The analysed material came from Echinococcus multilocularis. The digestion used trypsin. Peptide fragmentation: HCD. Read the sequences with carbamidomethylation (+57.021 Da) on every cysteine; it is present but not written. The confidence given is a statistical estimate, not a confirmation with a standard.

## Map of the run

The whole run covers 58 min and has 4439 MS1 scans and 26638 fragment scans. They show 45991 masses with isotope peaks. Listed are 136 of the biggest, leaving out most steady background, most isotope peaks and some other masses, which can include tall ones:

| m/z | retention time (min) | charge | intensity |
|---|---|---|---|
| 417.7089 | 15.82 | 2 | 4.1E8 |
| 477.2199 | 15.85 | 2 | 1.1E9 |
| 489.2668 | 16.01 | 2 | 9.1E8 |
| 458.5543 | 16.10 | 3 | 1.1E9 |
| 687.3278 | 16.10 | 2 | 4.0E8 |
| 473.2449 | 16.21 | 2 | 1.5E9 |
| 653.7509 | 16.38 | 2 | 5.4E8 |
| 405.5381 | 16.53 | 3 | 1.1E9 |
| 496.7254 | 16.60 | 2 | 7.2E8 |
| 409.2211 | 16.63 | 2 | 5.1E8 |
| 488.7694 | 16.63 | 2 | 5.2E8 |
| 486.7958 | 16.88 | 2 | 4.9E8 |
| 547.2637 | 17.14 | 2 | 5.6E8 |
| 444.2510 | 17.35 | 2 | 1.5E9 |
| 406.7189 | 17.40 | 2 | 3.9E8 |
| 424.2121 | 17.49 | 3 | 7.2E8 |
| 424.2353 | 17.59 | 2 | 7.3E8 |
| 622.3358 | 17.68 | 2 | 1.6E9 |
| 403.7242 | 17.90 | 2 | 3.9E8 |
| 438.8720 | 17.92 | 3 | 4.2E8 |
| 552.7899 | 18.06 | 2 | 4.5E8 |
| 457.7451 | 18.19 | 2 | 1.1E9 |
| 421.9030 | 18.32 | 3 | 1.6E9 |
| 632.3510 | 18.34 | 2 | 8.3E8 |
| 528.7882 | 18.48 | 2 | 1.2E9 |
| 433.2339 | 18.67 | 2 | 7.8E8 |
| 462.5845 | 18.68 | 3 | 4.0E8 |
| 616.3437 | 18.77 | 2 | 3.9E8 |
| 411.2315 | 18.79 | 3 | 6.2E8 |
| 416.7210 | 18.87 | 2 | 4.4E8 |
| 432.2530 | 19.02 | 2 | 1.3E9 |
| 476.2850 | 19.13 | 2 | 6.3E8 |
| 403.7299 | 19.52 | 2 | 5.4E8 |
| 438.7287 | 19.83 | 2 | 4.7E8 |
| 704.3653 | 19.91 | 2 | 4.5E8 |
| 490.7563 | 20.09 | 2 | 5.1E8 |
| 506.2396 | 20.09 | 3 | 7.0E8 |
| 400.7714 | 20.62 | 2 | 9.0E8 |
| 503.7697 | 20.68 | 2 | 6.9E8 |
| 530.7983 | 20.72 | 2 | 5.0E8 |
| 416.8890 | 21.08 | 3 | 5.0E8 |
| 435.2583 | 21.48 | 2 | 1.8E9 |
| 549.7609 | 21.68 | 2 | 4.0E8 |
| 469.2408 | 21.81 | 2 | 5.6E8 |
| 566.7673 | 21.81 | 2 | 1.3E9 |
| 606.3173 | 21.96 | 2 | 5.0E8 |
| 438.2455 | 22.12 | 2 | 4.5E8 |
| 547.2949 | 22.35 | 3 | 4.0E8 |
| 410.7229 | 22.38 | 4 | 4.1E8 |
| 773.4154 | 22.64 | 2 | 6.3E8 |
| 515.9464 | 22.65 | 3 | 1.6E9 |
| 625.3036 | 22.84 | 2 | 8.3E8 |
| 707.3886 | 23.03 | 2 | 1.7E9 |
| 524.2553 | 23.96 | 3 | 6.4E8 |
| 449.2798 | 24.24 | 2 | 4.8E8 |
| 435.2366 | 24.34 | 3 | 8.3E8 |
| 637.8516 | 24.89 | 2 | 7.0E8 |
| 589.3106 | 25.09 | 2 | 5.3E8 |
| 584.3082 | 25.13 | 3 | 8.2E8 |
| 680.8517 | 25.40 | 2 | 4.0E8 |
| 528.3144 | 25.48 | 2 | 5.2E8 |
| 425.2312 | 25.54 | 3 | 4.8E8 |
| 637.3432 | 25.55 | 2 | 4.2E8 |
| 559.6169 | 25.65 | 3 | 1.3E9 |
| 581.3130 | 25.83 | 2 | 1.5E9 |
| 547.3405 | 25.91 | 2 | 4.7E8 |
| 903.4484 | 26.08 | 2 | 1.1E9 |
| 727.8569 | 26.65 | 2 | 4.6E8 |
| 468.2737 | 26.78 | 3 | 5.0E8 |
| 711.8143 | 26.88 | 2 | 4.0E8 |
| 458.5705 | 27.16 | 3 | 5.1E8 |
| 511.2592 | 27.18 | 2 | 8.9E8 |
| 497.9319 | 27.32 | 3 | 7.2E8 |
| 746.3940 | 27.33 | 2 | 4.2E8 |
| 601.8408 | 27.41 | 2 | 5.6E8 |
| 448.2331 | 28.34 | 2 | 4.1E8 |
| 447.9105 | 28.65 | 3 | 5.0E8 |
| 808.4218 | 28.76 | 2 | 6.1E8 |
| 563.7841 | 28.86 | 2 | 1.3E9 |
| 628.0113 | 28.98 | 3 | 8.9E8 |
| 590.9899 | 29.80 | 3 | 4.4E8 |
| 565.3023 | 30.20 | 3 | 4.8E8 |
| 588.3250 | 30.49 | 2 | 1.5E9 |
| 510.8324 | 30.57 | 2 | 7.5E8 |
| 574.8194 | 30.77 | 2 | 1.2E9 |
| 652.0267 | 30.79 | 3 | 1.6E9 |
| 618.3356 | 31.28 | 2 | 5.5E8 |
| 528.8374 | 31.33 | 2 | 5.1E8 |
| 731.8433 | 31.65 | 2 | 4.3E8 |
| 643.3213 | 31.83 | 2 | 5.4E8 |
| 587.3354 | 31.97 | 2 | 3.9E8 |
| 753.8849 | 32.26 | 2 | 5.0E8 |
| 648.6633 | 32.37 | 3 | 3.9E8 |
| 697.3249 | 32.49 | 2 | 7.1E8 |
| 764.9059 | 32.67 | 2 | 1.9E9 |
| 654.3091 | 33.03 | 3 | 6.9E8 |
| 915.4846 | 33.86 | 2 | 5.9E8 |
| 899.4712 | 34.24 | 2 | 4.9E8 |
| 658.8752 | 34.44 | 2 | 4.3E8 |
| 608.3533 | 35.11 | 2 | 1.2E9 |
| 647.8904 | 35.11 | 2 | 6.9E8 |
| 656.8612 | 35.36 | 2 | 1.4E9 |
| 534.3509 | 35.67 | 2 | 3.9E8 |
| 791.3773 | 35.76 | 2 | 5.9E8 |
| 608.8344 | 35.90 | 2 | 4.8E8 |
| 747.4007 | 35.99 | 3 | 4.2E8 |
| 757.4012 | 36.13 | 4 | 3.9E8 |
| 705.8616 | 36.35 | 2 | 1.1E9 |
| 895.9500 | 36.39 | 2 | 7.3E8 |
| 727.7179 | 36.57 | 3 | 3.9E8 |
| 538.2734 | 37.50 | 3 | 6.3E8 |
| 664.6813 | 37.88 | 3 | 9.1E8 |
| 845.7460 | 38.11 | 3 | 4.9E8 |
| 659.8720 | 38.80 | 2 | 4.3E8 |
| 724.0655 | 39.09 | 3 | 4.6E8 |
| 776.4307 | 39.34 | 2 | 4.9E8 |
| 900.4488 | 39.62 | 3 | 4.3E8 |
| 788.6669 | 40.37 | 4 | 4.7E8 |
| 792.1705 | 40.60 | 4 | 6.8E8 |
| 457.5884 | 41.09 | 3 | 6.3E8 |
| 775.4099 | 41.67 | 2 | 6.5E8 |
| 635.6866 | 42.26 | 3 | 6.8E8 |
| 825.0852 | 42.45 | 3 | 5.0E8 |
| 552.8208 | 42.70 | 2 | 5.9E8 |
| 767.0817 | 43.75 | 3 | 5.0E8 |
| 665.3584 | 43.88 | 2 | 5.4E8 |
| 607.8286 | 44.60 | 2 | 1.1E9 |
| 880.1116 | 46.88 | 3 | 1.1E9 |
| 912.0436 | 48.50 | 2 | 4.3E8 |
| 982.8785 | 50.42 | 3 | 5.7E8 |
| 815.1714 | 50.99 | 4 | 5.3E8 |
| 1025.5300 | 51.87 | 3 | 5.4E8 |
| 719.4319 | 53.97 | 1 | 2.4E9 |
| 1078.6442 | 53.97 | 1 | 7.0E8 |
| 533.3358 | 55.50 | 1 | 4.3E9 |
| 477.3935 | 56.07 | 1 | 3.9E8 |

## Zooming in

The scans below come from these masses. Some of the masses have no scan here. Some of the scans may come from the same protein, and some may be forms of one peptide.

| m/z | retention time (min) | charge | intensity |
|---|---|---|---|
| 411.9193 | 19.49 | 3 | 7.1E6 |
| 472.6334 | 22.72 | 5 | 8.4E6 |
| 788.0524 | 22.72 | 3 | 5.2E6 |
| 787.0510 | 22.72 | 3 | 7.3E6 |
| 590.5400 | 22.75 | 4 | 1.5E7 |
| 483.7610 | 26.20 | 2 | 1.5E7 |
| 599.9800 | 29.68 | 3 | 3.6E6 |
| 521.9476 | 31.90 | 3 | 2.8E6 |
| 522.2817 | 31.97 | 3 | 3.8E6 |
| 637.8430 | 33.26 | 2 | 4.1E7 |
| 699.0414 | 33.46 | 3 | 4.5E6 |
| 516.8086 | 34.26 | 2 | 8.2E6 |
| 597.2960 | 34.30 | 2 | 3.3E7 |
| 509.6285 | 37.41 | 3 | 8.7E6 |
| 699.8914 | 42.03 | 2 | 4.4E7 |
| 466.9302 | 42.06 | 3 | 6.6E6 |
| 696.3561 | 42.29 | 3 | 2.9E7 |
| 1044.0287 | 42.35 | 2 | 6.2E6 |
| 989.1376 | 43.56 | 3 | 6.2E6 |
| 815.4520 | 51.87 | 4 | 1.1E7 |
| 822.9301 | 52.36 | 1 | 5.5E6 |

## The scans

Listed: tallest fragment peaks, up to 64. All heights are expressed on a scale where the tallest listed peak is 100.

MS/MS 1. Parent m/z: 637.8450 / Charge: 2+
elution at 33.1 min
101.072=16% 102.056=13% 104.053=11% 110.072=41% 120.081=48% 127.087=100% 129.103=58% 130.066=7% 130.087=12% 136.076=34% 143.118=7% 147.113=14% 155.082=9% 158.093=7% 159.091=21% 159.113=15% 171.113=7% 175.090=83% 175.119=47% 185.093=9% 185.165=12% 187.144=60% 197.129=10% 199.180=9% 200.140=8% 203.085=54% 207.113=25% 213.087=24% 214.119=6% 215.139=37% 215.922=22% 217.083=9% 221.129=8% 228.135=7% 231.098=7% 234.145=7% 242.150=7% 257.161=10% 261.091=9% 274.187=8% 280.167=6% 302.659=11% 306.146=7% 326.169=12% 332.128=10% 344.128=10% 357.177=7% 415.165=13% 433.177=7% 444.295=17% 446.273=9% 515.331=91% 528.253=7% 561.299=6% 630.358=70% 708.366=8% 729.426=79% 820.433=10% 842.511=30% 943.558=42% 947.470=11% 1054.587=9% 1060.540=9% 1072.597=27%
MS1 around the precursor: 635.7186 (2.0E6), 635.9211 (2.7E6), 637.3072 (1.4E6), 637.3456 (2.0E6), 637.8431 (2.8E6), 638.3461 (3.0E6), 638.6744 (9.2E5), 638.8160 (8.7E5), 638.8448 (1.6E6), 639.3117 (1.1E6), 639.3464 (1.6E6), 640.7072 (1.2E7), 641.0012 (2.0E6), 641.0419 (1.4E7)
Fragment matches:
y1 +R: 175.119
y2 +V: 274.187
y4 +GL: 444.295
y5 +A: 515.331
y6 +D: 630.358
y7 +V: 729.426
y8 +L: 842.511
y9 +T: 943.558
y10 +E: 1072.597
b2 +AM: 203.085
b3 +E: 332.128
b4 +T: 433.177
y1-NH3: 158.093
y2-NH3: 257.161
y10-H2O: 1054.587
b4-H2O: 415.165
b5-H2O: 528.253
a2: 175.090
int GL-CO: 143.118
int GL: 171.113
int TL-CO: 187.144
int TL-H2O: 197.129
int ET-H2O: 213.087
int TL: 215.139
int ET: 231.098
int AGL: 242.150
int ME: 261.091
int DAGL: 357.177
Imm-E: 102.056
Imm-M: 104.053
Possible peptides: {"AMETLVDAGLVR": "99%"}
Source protein: Aldo keto reductase family 1 member B4 (EmuJ_000523800, A0A068XZU8)

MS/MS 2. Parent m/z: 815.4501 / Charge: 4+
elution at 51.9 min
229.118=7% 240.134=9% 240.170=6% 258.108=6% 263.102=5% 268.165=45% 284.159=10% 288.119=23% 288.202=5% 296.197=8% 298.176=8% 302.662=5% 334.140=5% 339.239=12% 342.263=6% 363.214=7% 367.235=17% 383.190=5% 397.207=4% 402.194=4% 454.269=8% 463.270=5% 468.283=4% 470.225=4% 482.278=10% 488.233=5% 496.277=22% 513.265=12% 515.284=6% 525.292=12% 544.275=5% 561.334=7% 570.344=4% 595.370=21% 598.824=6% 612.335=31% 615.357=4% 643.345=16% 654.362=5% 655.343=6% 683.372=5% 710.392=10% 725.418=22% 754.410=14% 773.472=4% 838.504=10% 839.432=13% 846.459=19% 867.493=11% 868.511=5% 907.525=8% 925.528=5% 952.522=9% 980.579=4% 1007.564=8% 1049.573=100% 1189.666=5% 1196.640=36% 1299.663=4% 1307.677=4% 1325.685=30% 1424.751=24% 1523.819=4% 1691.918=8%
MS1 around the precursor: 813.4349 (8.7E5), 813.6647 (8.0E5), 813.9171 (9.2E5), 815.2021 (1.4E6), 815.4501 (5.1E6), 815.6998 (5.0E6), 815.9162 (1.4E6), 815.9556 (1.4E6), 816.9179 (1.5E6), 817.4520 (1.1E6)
Fragment matches: none
Possible peptides: not identified

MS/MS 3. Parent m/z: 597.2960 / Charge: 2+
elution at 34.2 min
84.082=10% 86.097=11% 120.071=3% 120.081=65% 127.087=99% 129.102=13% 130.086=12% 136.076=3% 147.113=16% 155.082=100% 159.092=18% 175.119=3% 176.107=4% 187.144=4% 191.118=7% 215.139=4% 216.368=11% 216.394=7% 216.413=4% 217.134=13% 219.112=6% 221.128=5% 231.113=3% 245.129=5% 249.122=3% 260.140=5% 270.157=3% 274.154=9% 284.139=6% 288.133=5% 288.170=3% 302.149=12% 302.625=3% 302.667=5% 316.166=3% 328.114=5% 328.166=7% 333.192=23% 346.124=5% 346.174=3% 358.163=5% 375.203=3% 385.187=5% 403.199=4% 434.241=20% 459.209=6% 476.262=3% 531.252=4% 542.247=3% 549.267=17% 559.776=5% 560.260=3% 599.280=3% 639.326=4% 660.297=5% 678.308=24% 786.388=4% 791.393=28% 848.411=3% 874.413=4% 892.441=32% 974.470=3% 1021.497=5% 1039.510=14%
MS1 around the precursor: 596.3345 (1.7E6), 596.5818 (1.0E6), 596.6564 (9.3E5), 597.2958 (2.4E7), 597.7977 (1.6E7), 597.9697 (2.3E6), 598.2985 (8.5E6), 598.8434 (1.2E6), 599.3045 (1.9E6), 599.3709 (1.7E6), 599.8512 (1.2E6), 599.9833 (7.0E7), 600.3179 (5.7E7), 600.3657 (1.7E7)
Fragment matches:
y1 +K: 147.113
y2 +W: 333.192
y3 +T: 434.241
y4 +D: 549.267
y5 +E: 678.308
y6 +L: 791.393
y7 +T: 892.441
y8 +F: 1039.510
b2 +GP: 155.082
b3 +F: 302.149
b4 +T: 403.199
y1-H2O: 129.102
y1-NH3: 130.086
y2-NH3: 316.166
y4-H2O: 531.252
y5-H2O: 660.297
y8-H2O: 1021.497
y9-H2O++: 559.776
b3-H2O: 284.139
b4-H2O: 385.187
a2: 127.087
a3: 274.154
a4: 375.203
int TL-CO: 187.144
int TL: 215.139
int PF-CO: 217.134
int FT-CO: 221.128
int FT-H2O: 231.113
int PF: 245.129
int FT: 249.122
int TW-CO: 260.140
int TW: 288.133
int EDT-H2O: 328.114
int PFT-H2O: 328.166
int EDT: 346.124
int PFT: 346.174
int LED: 358.163
int TLED: 459.209
Imm-K-NH3: 84.082
Imm-L/I: 86.097
Imm-F: 120.081
Imm-W: 159.092
Possible peptides: {"GPFTLEDTWK": "99%"}
Source protein: Aldo keto reductase family 1 member B4 (EmuJ_000523800, A0A068XZU8)
Likely interfering peptide: FASTFYGPFR, charge 2, m/z 596.79; its peaks: y1 175.119, b2 219.112, y4 476.262, y5 639.326, y6 786.388, y8 974.470

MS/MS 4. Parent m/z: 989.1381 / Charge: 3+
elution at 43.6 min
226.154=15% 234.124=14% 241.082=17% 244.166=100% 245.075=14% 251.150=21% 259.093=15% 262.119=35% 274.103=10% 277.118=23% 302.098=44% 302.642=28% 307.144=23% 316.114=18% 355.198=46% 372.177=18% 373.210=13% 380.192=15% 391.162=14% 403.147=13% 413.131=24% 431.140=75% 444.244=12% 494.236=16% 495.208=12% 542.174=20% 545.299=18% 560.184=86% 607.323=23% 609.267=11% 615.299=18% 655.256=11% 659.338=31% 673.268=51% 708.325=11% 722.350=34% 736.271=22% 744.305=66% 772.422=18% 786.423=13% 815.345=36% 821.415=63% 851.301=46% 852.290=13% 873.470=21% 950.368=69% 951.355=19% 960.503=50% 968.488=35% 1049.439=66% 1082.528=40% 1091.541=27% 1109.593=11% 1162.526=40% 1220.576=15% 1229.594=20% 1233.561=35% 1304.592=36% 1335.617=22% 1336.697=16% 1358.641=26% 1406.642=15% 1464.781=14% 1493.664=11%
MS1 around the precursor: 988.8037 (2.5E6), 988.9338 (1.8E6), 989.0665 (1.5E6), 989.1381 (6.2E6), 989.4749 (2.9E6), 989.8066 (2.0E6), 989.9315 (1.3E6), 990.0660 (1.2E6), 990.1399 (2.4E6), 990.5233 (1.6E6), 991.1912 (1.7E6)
Fragment matches:
y2 +PK: 244.166
y3 +E: 373.210
y4 +A: 444.244
y5 +T: 545.299
y6 +N: 659.338
y7 +L: 772.422
y8 +T: 873.470
y9 +S: 960.503
y10 +M: 1091.541
y11 +E: 1220.576
y12 +D: 1335.617
y13 +A: 1406.642
y14 +S: 1493.664
b2 +IH: 251.150
b3 +E: 380.192
b4 +N: 494.236
b5 +I: 607.323
b6 +D: 722.350
b7 +V: 821.415
b8 +F: 968.488
b9 +N: 1082.528
b10 +F: 1229.594
b10++: 615.299
b11 +E: 1358.641
y2-H2O: 226.154
y3-H2O: 355.198
int SAD: 274.103
int ADE: 316.114
int NFE: 391.162
int SADE: 403.147
Possible peptides: {"IHENIDVFNFELSADEMSTLNTAEPK with an M+1 precursor": "99%"}
Source protein: Aldo keto reductase family 1 member B4 (EmuJ_000523800, A0A068XZU8)

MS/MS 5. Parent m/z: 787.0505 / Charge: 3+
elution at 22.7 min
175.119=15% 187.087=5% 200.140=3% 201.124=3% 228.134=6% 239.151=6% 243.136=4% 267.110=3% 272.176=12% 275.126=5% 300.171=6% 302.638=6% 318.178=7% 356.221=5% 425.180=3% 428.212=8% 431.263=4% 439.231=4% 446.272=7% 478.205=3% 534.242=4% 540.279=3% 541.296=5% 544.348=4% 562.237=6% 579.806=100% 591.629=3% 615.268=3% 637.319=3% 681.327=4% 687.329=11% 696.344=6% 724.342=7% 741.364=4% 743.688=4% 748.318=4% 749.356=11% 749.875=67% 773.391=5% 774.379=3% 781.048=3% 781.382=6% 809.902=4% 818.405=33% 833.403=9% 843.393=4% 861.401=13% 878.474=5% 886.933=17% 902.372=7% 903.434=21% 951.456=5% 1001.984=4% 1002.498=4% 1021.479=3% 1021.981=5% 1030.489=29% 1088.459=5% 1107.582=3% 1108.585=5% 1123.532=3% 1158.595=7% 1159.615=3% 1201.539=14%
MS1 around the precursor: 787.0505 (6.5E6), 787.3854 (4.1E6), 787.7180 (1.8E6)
Fragment matches:
y1 +R: 175.119
y4 +ASL: 446.272
y8: 903.434
y10 +VR: 1158.595
y10++: 579.806
y11++ +D: 637.319
y13++ +PQ: 749.875
y14++ +H: 818.405
y15++ +H: 886.933
y16++ +E: 951.456
y17++ +T: 1001.984
y18++ +G: 1030.489
y18+++: 687.329
y19++ +W: 1123.532
y19+++: 749.356
b2 +LW: 300.171
b6: 724.342
b7 +H: 861.401
b10 +PQD: 1201.539
y13-NH3++: 741.364
y18-H2O++: 1021.479
y18-NH3++: 1021.981
b7-H2O: 843.393
a2: 272.176
a6: 696.344
a7: 833.403
precursor-H2O+++: 781.048
precursor-NH3+++: 781.382
int SL: 201.124
int EH: 267.110
int HH: 275.126
int GTEH: 425.180
int HPQD: 478.205
Possible peptides: {"LWGTEHHPQDVRPACEASLR": "99%"}
Source protein: Aldo keto reductase family 1 member B4 (EmuJ_000523800, A0A068XZU8)

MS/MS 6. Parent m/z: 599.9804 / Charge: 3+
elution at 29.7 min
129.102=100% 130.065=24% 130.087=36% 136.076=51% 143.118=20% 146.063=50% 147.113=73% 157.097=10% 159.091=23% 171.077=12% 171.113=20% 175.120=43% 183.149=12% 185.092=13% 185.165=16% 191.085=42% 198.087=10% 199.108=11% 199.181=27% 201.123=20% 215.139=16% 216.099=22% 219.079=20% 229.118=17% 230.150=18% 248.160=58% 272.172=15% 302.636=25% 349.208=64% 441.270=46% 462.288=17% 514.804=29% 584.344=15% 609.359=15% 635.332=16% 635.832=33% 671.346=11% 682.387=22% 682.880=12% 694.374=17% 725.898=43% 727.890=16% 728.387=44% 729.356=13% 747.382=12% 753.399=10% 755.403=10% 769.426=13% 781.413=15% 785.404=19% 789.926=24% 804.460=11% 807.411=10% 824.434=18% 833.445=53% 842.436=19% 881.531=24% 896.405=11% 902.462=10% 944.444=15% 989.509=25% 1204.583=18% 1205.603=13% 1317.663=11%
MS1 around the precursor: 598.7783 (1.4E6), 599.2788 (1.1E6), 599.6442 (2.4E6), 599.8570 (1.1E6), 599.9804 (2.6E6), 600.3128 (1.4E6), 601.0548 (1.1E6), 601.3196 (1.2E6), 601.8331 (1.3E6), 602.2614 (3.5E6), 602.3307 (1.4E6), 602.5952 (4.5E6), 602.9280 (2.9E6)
Fragment matches:
y1 +K: 147.113
y2 +T: 248.160
y3 +T: 349.208
y4 +I: 462.288
y5 +F: 609.359
y12++: 682.387
y13++ +S: 725.898
y14++ +Q: 789.926
y15++ +S: 833.445
b2 +MS: 219.079
y1-H2O: 129.102
y1-NH3: 130.087
y2-H2O: 230.150
y14-NH3++: 781.413
y15-H2O++: 824.434
a2: 191.085
Possible peptides: {"MSQSGIAREDIFITTK with an M+1 precursor": "99%"}
Source protein: Aldo keto reductase family 1 member B4 (EmuJ_000523800, A0A068XZU8)

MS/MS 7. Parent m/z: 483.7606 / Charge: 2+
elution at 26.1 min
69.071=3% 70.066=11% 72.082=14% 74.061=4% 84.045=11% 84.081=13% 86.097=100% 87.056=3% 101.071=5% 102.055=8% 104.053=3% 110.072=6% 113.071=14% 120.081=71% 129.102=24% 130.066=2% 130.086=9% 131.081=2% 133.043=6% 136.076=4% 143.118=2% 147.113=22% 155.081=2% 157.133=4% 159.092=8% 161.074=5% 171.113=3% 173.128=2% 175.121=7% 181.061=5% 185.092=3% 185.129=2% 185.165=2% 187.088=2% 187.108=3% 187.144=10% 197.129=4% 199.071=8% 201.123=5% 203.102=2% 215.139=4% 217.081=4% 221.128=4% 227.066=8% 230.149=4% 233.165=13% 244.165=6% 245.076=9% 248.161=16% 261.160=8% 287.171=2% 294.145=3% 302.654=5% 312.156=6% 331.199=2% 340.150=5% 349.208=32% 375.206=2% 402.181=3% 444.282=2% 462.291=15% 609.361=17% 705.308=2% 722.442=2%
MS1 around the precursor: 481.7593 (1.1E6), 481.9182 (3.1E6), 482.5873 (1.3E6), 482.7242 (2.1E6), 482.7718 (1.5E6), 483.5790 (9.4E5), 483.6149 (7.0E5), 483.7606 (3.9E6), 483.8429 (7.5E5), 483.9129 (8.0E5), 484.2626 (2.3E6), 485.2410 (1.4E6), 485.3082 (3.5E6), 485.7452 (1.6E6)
Fragment matches:
y1 +K: 147.113
y2 +T: 248.161
y3 +T: 349.208
y4 +I: 462.291
y5 +F: 609.361
y6 +I: 722.442
b2 +ED: 245.076
y1-H2O: 129.102
y1-NH3: 130.086
y2-H2O: 230.149
y3-H2O: 331.199
y4-H2O: 444.282
b2-H2O: 227.066
b3-H2O: 340.150
a1: 102.055
a2: 217.081
int TT-H2O: 185.092
int IT-CO: 187.144
int IT-H2O: 197.129
int TT: 203.102
int IT: 215.139
int IF-CO: 233.165
int IF: 261.160
Imm-T: 74.061
Imm-E-H2O: 84.045
Imm-K-NH3: 84.081
Imm-L/I: 86.097
Imm-F: 120.081
Possible peptides: {"EDIFITTK": "99%"}
Source protein: Aldo keto reductase family 1 member B4 (EmuJ_000523800, A0A068XZU8)

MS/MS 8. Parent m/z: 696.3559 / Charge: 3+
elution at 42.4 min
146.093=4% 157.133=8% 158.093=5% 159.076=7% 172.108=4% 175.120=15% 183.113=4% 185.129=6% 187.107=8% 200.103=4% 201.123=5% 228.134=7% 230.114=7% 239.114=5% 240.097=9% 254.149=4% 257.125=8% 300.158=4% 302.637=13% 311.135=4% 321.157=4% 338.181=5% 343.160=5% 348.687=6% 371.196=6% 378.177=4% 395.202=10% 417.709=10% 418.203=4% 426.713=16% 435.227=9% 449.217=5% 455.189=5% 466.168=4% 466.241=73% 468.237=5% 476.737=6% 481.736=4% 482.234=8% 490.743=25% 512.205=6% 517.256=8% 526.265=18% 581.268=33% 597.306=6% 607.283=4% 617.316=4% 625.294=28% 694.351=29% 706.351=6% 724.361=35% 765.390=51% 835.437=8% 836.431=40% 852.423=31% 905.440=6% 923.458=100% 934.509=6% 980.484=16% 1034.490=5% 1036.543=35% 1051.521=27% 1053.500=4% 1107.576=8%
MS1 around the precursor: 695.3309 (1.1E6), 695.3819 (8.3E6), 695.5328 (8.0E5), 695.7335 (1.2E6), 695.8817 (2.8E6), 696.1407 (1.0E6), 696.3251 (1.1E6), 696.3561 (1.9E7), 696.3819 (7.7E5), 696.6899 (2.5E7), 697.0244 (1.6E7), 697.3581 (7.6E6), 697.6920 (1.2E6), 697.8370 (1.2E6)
Fragment matches:
y1 +R: 175.120
y2 +Y: 338.181
y3 +G: 395.202
y4 +A: 466.241
y5 +D: 581.268
y6 +L: 694.351
y7 +A: 765.390
y8 +A: 836.431
y9 +S: 923.458
y10 +I: 1036.543
y11 +A: 1107.576
b4: 455.189
b5 +G: 512.205
b6 +L: 625.294
b7 +V: 724.361
b8 +Q: 852.423
b8++: 426.713
b9 +Q: 980.484
b9++: 490.743
b10 +A: 1051.521
b10++: 526.265
y1-NH3: 158.093
y2-NH3: 321.157
y3-NH3: 378.177
y4-NH3: 449.217
y9-H2O: 905.440
b6-H2O: 607.283
b7-H2O: 706.351
b8-H2O++: 417.709
b8-NH3++: 418.203
b9-H2O++: 481.736
b9-NH3++: 482.234
b10-NH3: 1034.490
b10-H2O++: 517.256
b12-H2O++: 617.316
int AI-CO: 157.133
int SA: 159.076
int QA-CO: 172.108
int IS-H2O: 183.113
int AI: 185.129
int QA: 200.103
int IS: 201.123
int VQ: 228.134
int SAA: 230.114
int QQ: 257.125
int ALD: 300.158
Possible peptides: {"TTDHGLVQQAISAALDAGYR": "99%"}
Source protein: Aldo keto reductase family 1 member B4 (EmuJ_000523800, A0A068XZU8)

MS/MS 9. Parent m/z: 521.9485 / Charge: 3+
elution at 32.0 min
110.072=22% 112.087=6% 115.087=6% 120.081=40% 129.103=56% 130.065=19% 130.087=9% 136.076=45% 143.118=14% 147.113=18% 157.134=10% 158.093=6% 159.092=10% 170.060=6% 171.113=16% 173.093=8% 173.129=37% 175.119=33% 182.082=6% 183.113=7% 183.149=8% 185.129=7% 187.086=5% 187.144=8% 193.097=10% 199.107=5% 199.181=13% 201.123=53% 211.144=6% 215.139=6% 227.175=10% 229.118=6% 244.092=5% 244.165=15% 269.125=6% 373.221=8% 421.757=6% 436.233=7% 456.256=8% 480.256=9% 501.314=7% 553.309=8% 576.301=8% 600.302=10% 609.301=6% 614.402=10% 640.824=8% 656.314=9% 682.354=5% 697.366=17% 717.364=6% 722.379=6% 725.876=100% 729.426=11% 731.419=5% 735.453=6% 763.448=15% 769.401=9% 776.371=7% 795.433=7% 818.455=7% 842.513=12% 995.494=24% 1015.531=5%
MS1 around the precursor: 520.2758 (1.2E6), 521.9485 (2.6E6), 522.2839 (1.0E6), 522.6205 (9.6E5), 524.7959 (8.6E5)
Fragment matches:
y1 +R: 175.119
y3 +FN: 436.233
y5 +GY: 656.314
y6 +L: 769.401
y8 +PE: 995.494
y9++ +R: 576.301
y10++ +E: 640.824
y11++ +L: 697.366
y12++ +G: 725.876
b2 +IG: 171.113
b7: 795.433
y1-NH3: 158.093
y12-NH3++: 717.364
a2: 143.118
int GLER: 456.256
Imm-R-NH3: 112.087
Imm-F: 120.081
Imm-Y: 136.076
Possible peptides: {"IGLERPELGYFNR": "99%"}
Source protein: NADH dehydrogenase [ubiquinone] 1 alpha subcomplex subunit 8 (EmuJ_000755550, A0A068Y9R8)

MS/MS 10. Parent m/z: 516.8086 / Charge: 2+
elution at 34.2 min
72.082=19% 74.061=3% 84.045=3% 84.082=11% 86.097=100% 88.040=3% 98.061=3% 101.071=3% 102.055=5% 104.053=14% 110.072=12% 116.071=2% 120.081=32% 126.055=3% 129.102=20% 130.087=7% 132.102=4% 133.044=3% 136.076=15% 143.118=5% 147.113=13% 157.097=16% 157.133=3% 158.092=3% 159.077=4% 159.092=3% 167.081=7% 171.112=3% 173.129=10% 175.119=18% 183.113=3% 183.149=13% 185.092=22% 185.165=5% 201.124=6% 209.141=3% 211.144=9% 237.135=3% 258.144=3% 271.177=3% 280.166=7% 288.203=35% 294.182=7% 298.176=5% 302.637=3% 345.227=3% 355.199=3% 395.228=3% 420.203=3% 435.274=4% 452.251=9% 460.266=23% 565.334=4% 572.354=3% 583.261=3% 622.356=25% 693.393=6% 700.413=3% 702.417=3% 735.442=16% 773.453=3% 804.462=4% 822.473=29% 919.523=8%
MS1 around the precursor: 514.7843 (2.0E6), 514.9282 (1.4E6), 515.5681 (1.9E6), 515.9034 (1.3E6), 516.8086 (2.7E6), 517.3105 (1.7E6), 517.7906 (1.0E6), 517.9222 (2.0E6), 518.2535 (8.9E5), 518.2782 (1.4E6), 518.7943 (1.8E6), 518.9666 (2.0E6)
Fragment matches:
y1 +K: 147.113
y2 +F: 294.182
y3 +T: 395.228
y4 +G: 452.251
y5 +L: 565.334
y6 +G: 622.356
y7 +I: 735.442
y8 +S: 822.473
y9 +P: 919.523
y9++: 460.266
b2 +IP: 211.144
b3 +S: 298.176
y1-H2O: 129.102
y1-NH3: 130.087
y8-H2O: 804.462
b3-H2O: 280.166
a2: 183.149
int IG-CO: 143.118
int PS-CO: 157.097
int GT: 159.077
int PS-H2O: 167.081
int IG: 171.112
int SI-CO: 173.129
int SI-H2O: 183.113
int PS: 185.092
int SI: 201.124
int SIG: 258.144
int PSIG: 355.199
Imm-T: 74.061
Imm-K-NH3: 84.082
Imm-L/I: 86.097
Imm-F: 120.081
Possible peptides: {"IPSIGLGTFK": "99%"}
Source protein: Aldo keto reductase family 1 member B4 (EmuJ_000523800, A0A068XZU8)

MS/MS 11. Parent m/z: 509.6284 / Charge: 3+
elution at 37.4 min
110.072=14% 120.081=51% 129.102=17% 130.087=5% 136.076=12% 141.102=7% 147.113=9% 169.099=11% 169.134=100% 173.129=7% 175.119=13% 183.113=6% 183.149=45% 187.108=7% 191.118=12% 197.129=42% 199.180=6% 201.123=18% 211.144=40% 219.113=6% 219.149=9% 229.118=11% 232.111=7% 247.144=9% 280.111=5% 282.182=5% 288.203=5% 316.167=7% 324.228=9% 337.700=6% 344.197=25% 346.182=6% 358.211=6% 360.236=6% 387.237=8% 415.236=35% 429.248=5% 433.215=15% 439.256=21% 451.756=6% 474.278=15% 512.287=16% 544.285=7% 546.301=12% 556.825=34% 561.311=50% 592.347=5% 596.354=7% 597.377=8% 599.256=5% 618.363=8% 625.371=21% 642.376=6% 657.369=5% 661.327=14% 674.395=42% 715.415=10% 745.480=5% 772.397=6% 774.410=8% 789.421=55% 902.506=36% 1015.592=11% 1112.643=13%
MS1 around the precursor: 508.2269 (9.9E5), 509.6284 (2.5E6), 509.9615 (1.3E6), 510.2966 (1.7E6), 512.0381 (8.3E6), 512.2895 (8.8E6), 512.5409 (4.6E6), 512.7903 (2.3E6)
Fragment matches:
y1 +K: 147.113
y3 +GR: 360.236
y4 +N: 474.278
y5 +S: 561.311
y6 +L: 674.395
y6++: 337.700
y7 +D: 789.421
y8 +L: 902.506
y8++: 451.756
y9 +L: 1015.592
y10 +P: 1112.643
y10++: 556.825
y11++ +A: 592.347
y13++ +VF: 715.415
b2 +PV: 197.129
b3 +F: 344.197
b4 +A: 415.236
b5 +P: 512.287
b6 +L: 625.371
y1-H2O: 129.102
y1-NH3: 130.087
y5-NH3: 544.285
y6-NH3: 657.369
y7-NH3: 772.397
a2: 169.134
a4: 387.237
a6: 597.377
int AP-CO: 141.102
int AP: 169.099
int LS-CO: 173.129
int LS-H2O: 183.113
int PL-CO: 183.149
int FA-CO: 191.118
int LS: 201.123
int PL: 211.144
int FA: 219.113
int VF-CO: 219.149
int LD: 229.118
int VF: 247.144
int APL: 282.182
int FAP: 316.167
int PLL: 324.228
int FAPL: 429.248
int PLLD: 439.256
Imm-F: 120.081
Possible peptides: {"PVFAPLLDLSNGRK": "99%"}
Source protein: Aldo keto reductase family 1 member B4 (EmuJ_000523800, A0A068XZU8)

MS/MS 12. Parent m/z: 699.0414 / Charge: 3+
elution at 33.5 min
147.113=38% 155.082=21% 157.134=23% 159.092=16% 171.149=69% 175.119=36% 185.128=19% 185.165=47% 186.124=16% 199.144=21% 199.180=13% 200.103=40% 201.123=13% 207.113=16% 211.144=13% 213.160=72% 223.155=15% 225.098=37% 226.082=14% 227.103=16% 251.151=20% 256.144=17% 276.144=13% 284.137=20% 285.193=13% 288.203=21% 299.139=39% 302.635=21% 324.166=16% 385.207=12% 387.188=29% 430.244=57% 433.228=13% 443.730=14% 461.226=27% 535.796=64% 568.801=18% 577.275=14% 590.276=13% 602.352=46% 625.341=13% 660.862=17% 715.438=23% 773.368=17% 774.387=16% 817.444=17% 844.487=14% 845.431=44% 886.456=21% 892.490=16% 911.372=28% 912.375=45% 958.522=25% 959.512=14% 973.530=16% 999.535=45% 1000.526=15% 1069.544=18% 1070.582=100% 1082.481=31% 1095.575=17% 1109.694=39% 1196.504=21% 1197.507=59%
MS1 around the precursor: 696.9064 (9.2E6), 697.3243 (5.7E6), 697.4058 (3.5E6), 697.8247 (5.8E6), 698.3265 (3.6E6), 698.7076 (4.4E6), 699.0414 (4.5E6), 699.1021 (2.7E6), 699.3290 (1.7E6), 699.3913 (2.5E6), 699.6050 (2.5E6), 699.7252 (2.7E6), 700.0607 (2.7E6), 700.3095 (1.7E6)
Fragment matches: none
Possible peptides: none found

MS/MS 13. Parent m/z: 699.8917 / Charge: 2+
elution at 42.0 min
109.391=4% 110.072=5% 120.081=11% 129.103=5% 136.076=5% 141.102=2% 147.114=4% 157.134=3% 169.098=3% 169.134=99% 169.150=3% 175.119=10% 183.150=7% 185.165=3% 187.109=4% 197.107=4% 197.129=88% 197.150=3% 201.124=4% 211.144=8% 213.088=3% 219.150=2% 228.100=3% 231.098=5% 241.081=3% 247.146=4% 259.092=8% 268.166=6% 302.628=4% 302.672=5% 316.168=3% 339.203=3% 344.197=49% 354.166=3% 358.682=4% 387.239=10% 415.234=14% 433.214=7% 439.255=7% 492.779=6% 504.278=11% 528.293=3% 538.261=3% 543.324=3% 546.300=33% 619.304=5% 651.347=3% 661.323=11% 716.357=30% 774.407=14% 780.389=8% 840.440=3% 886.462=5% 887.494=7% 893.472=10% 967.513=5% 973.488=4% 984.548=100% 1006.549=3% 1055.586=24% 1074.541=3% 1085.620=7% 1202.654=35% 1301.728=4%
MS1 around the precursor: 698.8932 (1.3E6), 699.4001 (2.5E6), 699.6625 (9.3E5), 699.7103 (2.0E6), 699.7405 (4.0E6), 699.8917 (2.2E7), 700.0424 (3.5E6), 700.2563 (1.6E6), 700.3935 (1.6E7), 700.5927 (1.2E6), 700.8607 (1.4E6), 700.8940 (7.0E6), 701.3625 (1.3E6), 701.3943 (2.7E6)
Compared with scan 11, the neutral mass is about 128.09 Da lighter. The peaks in common include scan 11's b2, b3 and b4. Shifted by that mass: scan 11's y5 to 433.214 (y4 here), y6 to 546.300 (y5 here), y7 to 661.323 (y6 here), y8 to 774.407 (y7 here), y9 to 887.494 (y8 here).
Fragment matches:
y1 +R: 175.119
y4 +SNG: 433.214
y5 +L: 546.300
y6 +D: 661.323
y7 +L: 774.407
y8 +L: 887.494
y9 +P: 984.548
y9++: 492.779
y10 +A: 1055.586
y10++: 528.293
y11 +F: 1202.654
y12 +V: 1301.728
b2 +PV: 197.129
b3 +F: 344.197
b4 +A: 415.234
y9-NH3: 967.513
a2: 169.134
a4: 387.239
int AP-CO: 141.102
int AP: 169.098
int PL-CO: 183.150
int LS: 201.124
int PL: 211.144
int VF-CO: 219.150
int VF: 247.146
int FAP: 316.168
int PLLD: 439.255
Imm-F: 120.081
Possible peptides: {"PVFAPLLDLSNGR": "99%"}
Source protein: Aldo keto reductase family 1 member B4 (EmuJ_000523800, A0A068XZU8)

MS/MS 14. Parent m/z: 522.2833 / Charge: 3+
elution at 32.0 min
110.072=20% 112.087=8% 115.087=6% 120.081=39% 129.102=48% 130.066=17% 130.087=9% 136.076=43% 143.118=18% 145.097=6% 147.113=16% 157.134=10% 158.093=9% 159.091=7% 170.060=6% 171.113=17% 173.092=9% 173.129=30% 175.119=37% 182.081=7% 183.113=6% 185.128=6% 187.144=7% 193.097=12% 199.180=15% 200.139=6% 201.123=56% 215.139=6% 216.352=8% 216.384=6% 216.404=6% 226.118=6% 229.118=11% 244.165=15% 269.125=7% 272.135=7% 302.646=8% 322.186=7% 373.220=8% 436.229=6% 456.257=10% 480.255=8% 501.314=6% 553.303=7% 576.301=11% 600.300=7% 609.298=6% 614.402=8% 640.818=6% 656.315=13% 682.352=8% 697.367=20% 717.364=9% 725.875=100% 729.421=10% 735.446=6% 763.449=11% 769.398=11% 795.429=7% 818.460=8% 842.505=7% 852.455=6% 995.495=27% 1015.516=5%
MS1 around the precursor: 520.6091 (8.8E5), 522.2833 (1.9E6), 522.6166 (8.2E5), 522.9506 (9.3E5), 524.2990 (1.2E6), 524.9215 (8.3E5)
Fragment matches:
y1 +R: 175.119
y3 +FN: 436.229
y5 +GY: 656.315
y6 +L: 769.398
y8 +PE: 995.495
y9++ +R: 576.301
y10++ +E: 640.818
y11++ +L: 697.367
y12++ +G: 725.875
b2 +IG: 171.113
b7: 795.429
y1-NH3: 158.093
y2-NH3: 272.135
y12-NH3++: 717.364
a2: 143.118
int GLER: 456.257
Imm-R-NH3: 112.087
Imm-F: 120.081
Imm-Y: 136.076
Possible peptides: {"IGLERPELGYFNR with an M+1 precursor": "99%"}
Source protein: NADH dehydrogenase [ubiquinone] 1 alpha subcomplex subunit 8 (EmuJ_000755550, A0A068Y9R8)

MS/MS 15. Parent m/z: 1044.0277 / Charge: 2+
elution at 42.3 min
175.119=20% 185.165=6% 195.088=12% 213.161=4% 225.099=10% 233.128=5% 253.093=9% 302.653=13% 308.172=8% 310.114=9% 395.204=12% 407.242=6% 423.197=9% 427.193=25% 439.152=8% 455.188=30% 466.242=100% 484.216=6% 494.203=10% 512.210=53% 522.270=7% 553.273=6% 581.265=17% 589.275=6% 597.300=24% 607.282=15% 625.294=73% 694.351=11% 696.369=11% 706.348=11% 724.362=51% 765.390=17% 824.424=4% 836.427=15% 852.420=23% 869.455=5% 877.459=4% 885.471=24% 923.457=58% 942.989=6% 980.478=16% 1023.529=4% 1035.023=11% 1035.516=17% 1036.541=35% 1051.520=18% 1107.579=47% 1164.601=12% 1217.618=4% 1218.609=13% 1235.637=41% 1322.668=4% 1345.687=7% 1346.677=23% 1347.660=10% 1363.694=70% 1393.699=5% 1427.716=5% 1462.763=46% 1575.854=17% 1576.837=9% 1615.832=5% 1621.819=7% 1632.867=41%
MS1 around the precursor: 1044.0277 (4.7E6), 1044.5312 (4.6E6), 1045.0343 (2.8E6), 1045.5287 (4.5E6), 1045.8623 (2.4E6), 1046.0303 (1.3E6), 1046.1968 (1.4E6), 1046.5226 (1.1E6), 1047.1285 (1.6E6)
The same neutral mass as scan 8, in a different charge state and at about the same time. The peaks in common include that scan's y4, y5, y6, y7, y8, y9, y10 and y11.
Fragment matches:
y1 +R: 175.119
y3 +GY: 395.204
y4 +A: 466.242
y5 +D: 581.265
y6 +L: 694.351
y7 +A: 765.390
y8 +A: 836.427
y9 +S: 923.457
y10 +I: 1036.541
y11 +A: 1107.579
y12 +Q: 1235.637
y13 +Q: 1363.694
y14 +V: 1462.763
y15 +L: 1575.854
y16 +G: 1632.867
y17++ +H: 885.471
y18++ +D: 942.989
b4: 455.188
b5 +G: 512.210
b6 +L: 625.294
b7 +V: 724.362
b8 +Q: 852.420
b9 +Q: 980.478
b10 +A: 1051.520
b11 +I: 1164.601
b13 +SA: 1322.668
b14 +A: 1393.699
b16 +LD: 1621.819
y12-H2O: 1217.618
y12-NH3: 1218.609
y13-H2O: 1345.687
y13-NH3: 1346.677
y16-NH3: 1615.832
b5-H2O: 494.203
b6-H2O: 607.282
b7-H2O: 706.348
a4: 427.193
a5: 484.216
a6: 597.300
a7: 696.369
a8: 824.424
precursor-H2O++: 1035.023
precursor-NH3++: 1035.516
int LV-CO: 185.165
int HG: 195.088
int LV: 213.161
int DH-CO: 225.099
int DH: 253.093
int HGL: 308.172
int DHG: 310.114
int HGLV: 407.242
int DHGL: 423.197
Possible peptides: {"TTDHGLVQQAISAALDAGYR": "99%"}
Source protein: Aldo keto reductase family 1 member B4 (EmuJ_000523800, A0A068XZU8)

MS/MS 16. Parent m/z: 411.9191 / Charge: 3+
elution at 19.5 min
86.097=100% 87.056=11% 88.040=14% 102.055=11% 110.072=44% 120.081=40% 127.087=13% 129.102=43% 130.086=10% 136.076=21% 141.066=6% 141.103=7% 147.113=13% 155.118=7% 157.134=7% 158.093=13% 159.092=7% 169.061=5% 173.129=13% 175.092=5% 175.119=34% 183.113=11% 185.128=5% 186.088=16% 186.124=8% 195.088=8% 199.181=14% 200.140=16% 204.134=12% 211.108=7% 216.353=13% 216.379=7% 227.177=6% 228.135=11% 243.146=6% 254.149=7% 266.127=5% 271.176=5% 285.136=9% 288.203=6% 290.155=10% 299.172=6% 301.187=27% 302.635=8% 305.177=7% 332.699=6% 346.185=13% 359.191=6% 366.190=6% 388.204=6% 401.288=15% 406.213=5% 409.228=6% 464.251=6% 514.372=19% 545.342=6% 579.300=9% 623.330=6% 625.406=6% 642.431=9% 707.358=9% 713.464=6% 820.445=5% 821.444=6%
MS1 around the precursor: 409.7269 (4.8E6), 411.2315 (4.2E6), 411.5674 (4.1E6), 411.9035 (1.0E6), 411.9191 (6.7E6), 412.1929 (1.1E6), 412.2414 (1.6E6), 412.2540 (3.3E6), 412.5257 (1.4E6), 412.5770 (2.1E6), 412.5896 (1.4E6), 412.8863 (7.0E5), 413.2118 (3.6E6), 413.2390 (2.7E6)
Fragment matches:
y1 +R: 175.119
y2 +I: 288.203
y3 +L: 401.288
y4 +I: 514.372
y5 +Q: 642.431
y6 +A: 713.464
b2 +HG: 195.088
y1-NH3: 158.093
y2-NH3: 271.176
y5-NH3: 625.406
Imm-L/I: 86.097
Imm-H: 110.072
Possible peptides: {"HGKTPAQILIR": "99%"}
Source protein: Aldo keto reductase family 1 member B4 (EmuJ_000523800, A0A068XZU8)

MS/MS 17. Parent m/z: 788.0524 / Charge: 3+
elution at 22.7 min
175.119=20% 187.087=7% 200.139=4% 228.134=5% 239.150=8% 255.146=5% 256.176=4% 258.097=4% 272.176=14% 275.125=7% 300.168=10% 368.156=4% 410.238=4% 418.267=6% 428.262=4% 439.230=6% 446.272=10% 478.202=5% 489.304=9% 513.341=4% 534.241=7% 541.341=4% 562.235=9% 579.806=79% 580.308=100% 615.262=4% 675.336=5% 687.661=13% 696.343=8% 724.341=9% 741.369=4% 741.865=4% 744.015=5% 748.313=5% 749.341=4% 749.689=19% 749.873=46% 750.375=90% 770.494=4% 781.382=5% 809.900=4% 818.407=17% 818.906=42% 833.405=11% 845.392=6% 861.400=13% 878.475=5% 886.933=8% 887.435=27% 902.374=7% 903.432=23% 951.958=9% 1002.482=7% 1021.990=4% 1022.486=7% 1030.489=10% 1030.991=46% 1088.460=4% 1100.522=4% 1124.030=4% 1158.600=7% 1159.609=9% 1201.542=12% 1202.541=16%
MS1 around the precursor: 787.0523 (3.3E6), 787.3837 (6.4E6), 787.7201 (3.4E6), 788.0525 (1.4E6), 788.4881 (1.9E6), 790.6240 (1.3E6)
Fragment matches:
y1 +R: 175.119
y4 +ASL: 446.272
y8: 903.432
y10 +VR: 1158.600
y10++: 579.806
y13++ +PQD: 749.873
y14++ +H: 818.407
y15++ +H: 886.933
y18++ +GTE: 1030.489
b2 +LW: 300.168
b6: 724.341
b7 +H: 861.400
b10 +PQD: 1201.542
y4-H2O: 428.262
a2: 272.176
a6: 696.343
a7: 833.405
precursor-NH3+++: 781.382
int TEH: 368.156
int HPQD: 478.202
y10++ iso1: 580.308
y13++ iso1: 750.375
y14++ iso1: 818.906
y15++ iso1: 887.435
y18++ iso1: 1030.991
y10 iso1: 1159.609
b10 iso1: 1202.541
Possible peptides: {"LWGTEHHPQDVRPACEASLR with an M+3 precursor": "90%"}
Source protein: Aldo keto reductase family 1 member B4 (EmuJ_000523800, A0A068XZU8)

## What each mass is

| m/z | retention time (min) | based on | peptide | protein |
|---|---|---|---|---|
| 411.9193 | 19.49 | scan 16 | HGKTPAQILIR | Aldo keto reductase family 1 member B4 (A0A068XZU8) |
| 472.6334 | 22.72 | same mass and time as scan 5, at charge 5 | LWGTEHHPQDVRPACEASLR | Aldo keto reductase family 1 member B4 (A0A068XZU8) |
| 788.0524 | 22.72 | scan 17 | LWGTEHHPQDVRPACEASLR with an M+3 precursor | Aldo keto reductase family 1 member B4 (A0A068XZU8) |
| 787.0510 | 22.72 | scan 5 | LWGTEHHPQDVRPACEASLR | Aldo keto reductase family 1 member B4 (A0A068XZU8) |
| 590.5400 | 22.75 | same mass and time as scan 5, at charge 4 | LWGTEHHPQDVRPACEASLR | Aldo keto reductase family 1 member B4 (A0A068XZU8) |
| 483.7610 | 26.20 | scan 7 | EDIFITTK | Aldo keto reductase family 1 member B4 (A0A068XZU8) |
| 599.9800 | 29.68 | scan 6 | MSQSGIAREDIFITTK with an M+1 precursor | Aldo keto reductase family 1 member B4 (A0A068XZU8) |
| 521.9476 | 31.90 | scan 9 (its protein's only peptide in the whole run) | IGLERPELGYFNR | NADH dehydrogenase [ubiquinone] 1 alpha subcomplex subunit 8 (A0A068Y9R8) (rests on one peptide) |
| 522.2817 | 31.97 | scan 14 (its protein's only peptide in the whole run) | IGLERPELGYFNR with an M+1 precursor | NADH dehydrogenase [ubiquinone] 1 alpha subcomplex subunit 8 (A0A068Y9R8) (rests on one peptide) |
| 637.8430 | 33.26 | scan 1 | AMETLVDAGLVR | Aldo keto reductase family 1 member B4 (A0A068XZU8) |
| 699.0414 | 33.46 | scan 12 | no label | - |
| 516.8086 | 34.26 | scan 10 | IPSIGLGTFK | Aldo keto reductase family 1 member B4 (A0A068XZU8) |
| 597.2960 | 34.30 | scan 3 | GPFTLEDTWK | Aldo keto reductase family 1 member B4 (A0A068XZU8) |
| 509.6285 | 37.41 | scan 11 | PVFAPLLDLSNGRK | Aldo keto reductase family 1 member B4 (A0A068XZU8) |
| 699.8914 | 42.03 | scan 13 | PVFAPLLDLSNGR | Aldo keto reductase family 1 member B4 (A0A068XZU8) |
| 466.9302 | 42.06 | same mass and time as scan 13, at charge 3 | PVFAPLLDLSNGR | Aldo keto reductase family 1 member B4 (A0A068XZU8) |
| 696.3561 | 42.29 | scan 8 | TTDHGLVQQAISAALDAGYR | Aldo keto reductase family 1 member B4 (A0A068XZU8) |
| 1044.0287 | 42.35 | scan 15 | TTDHGLVQQAISAALDAGYR | Aldo keto reductase family 1 member B4 (A0A068XZU8) |
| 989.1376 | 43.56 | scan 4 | IHENIDVFNFELSADEMSTLNTAEPK with an M+1 precursor | Aldo keto reductase family 1 member B4 (A0A068XZU8) |
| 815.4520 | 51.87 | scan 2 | no label | - |
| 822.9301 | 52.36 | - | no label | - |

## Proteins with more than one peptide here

- Scans 1, 3, 4, 5, 6, 7, 8, 10, 11, 13, 15, 16 and 17: 11 peptides of Aldo keto reductase family 1 member B4 (EmuJ_000523800, A0A068XZU8). These scans cover residues 15-58, 80-115, 141-162, 243-253 and 272-297 of its 319 residues.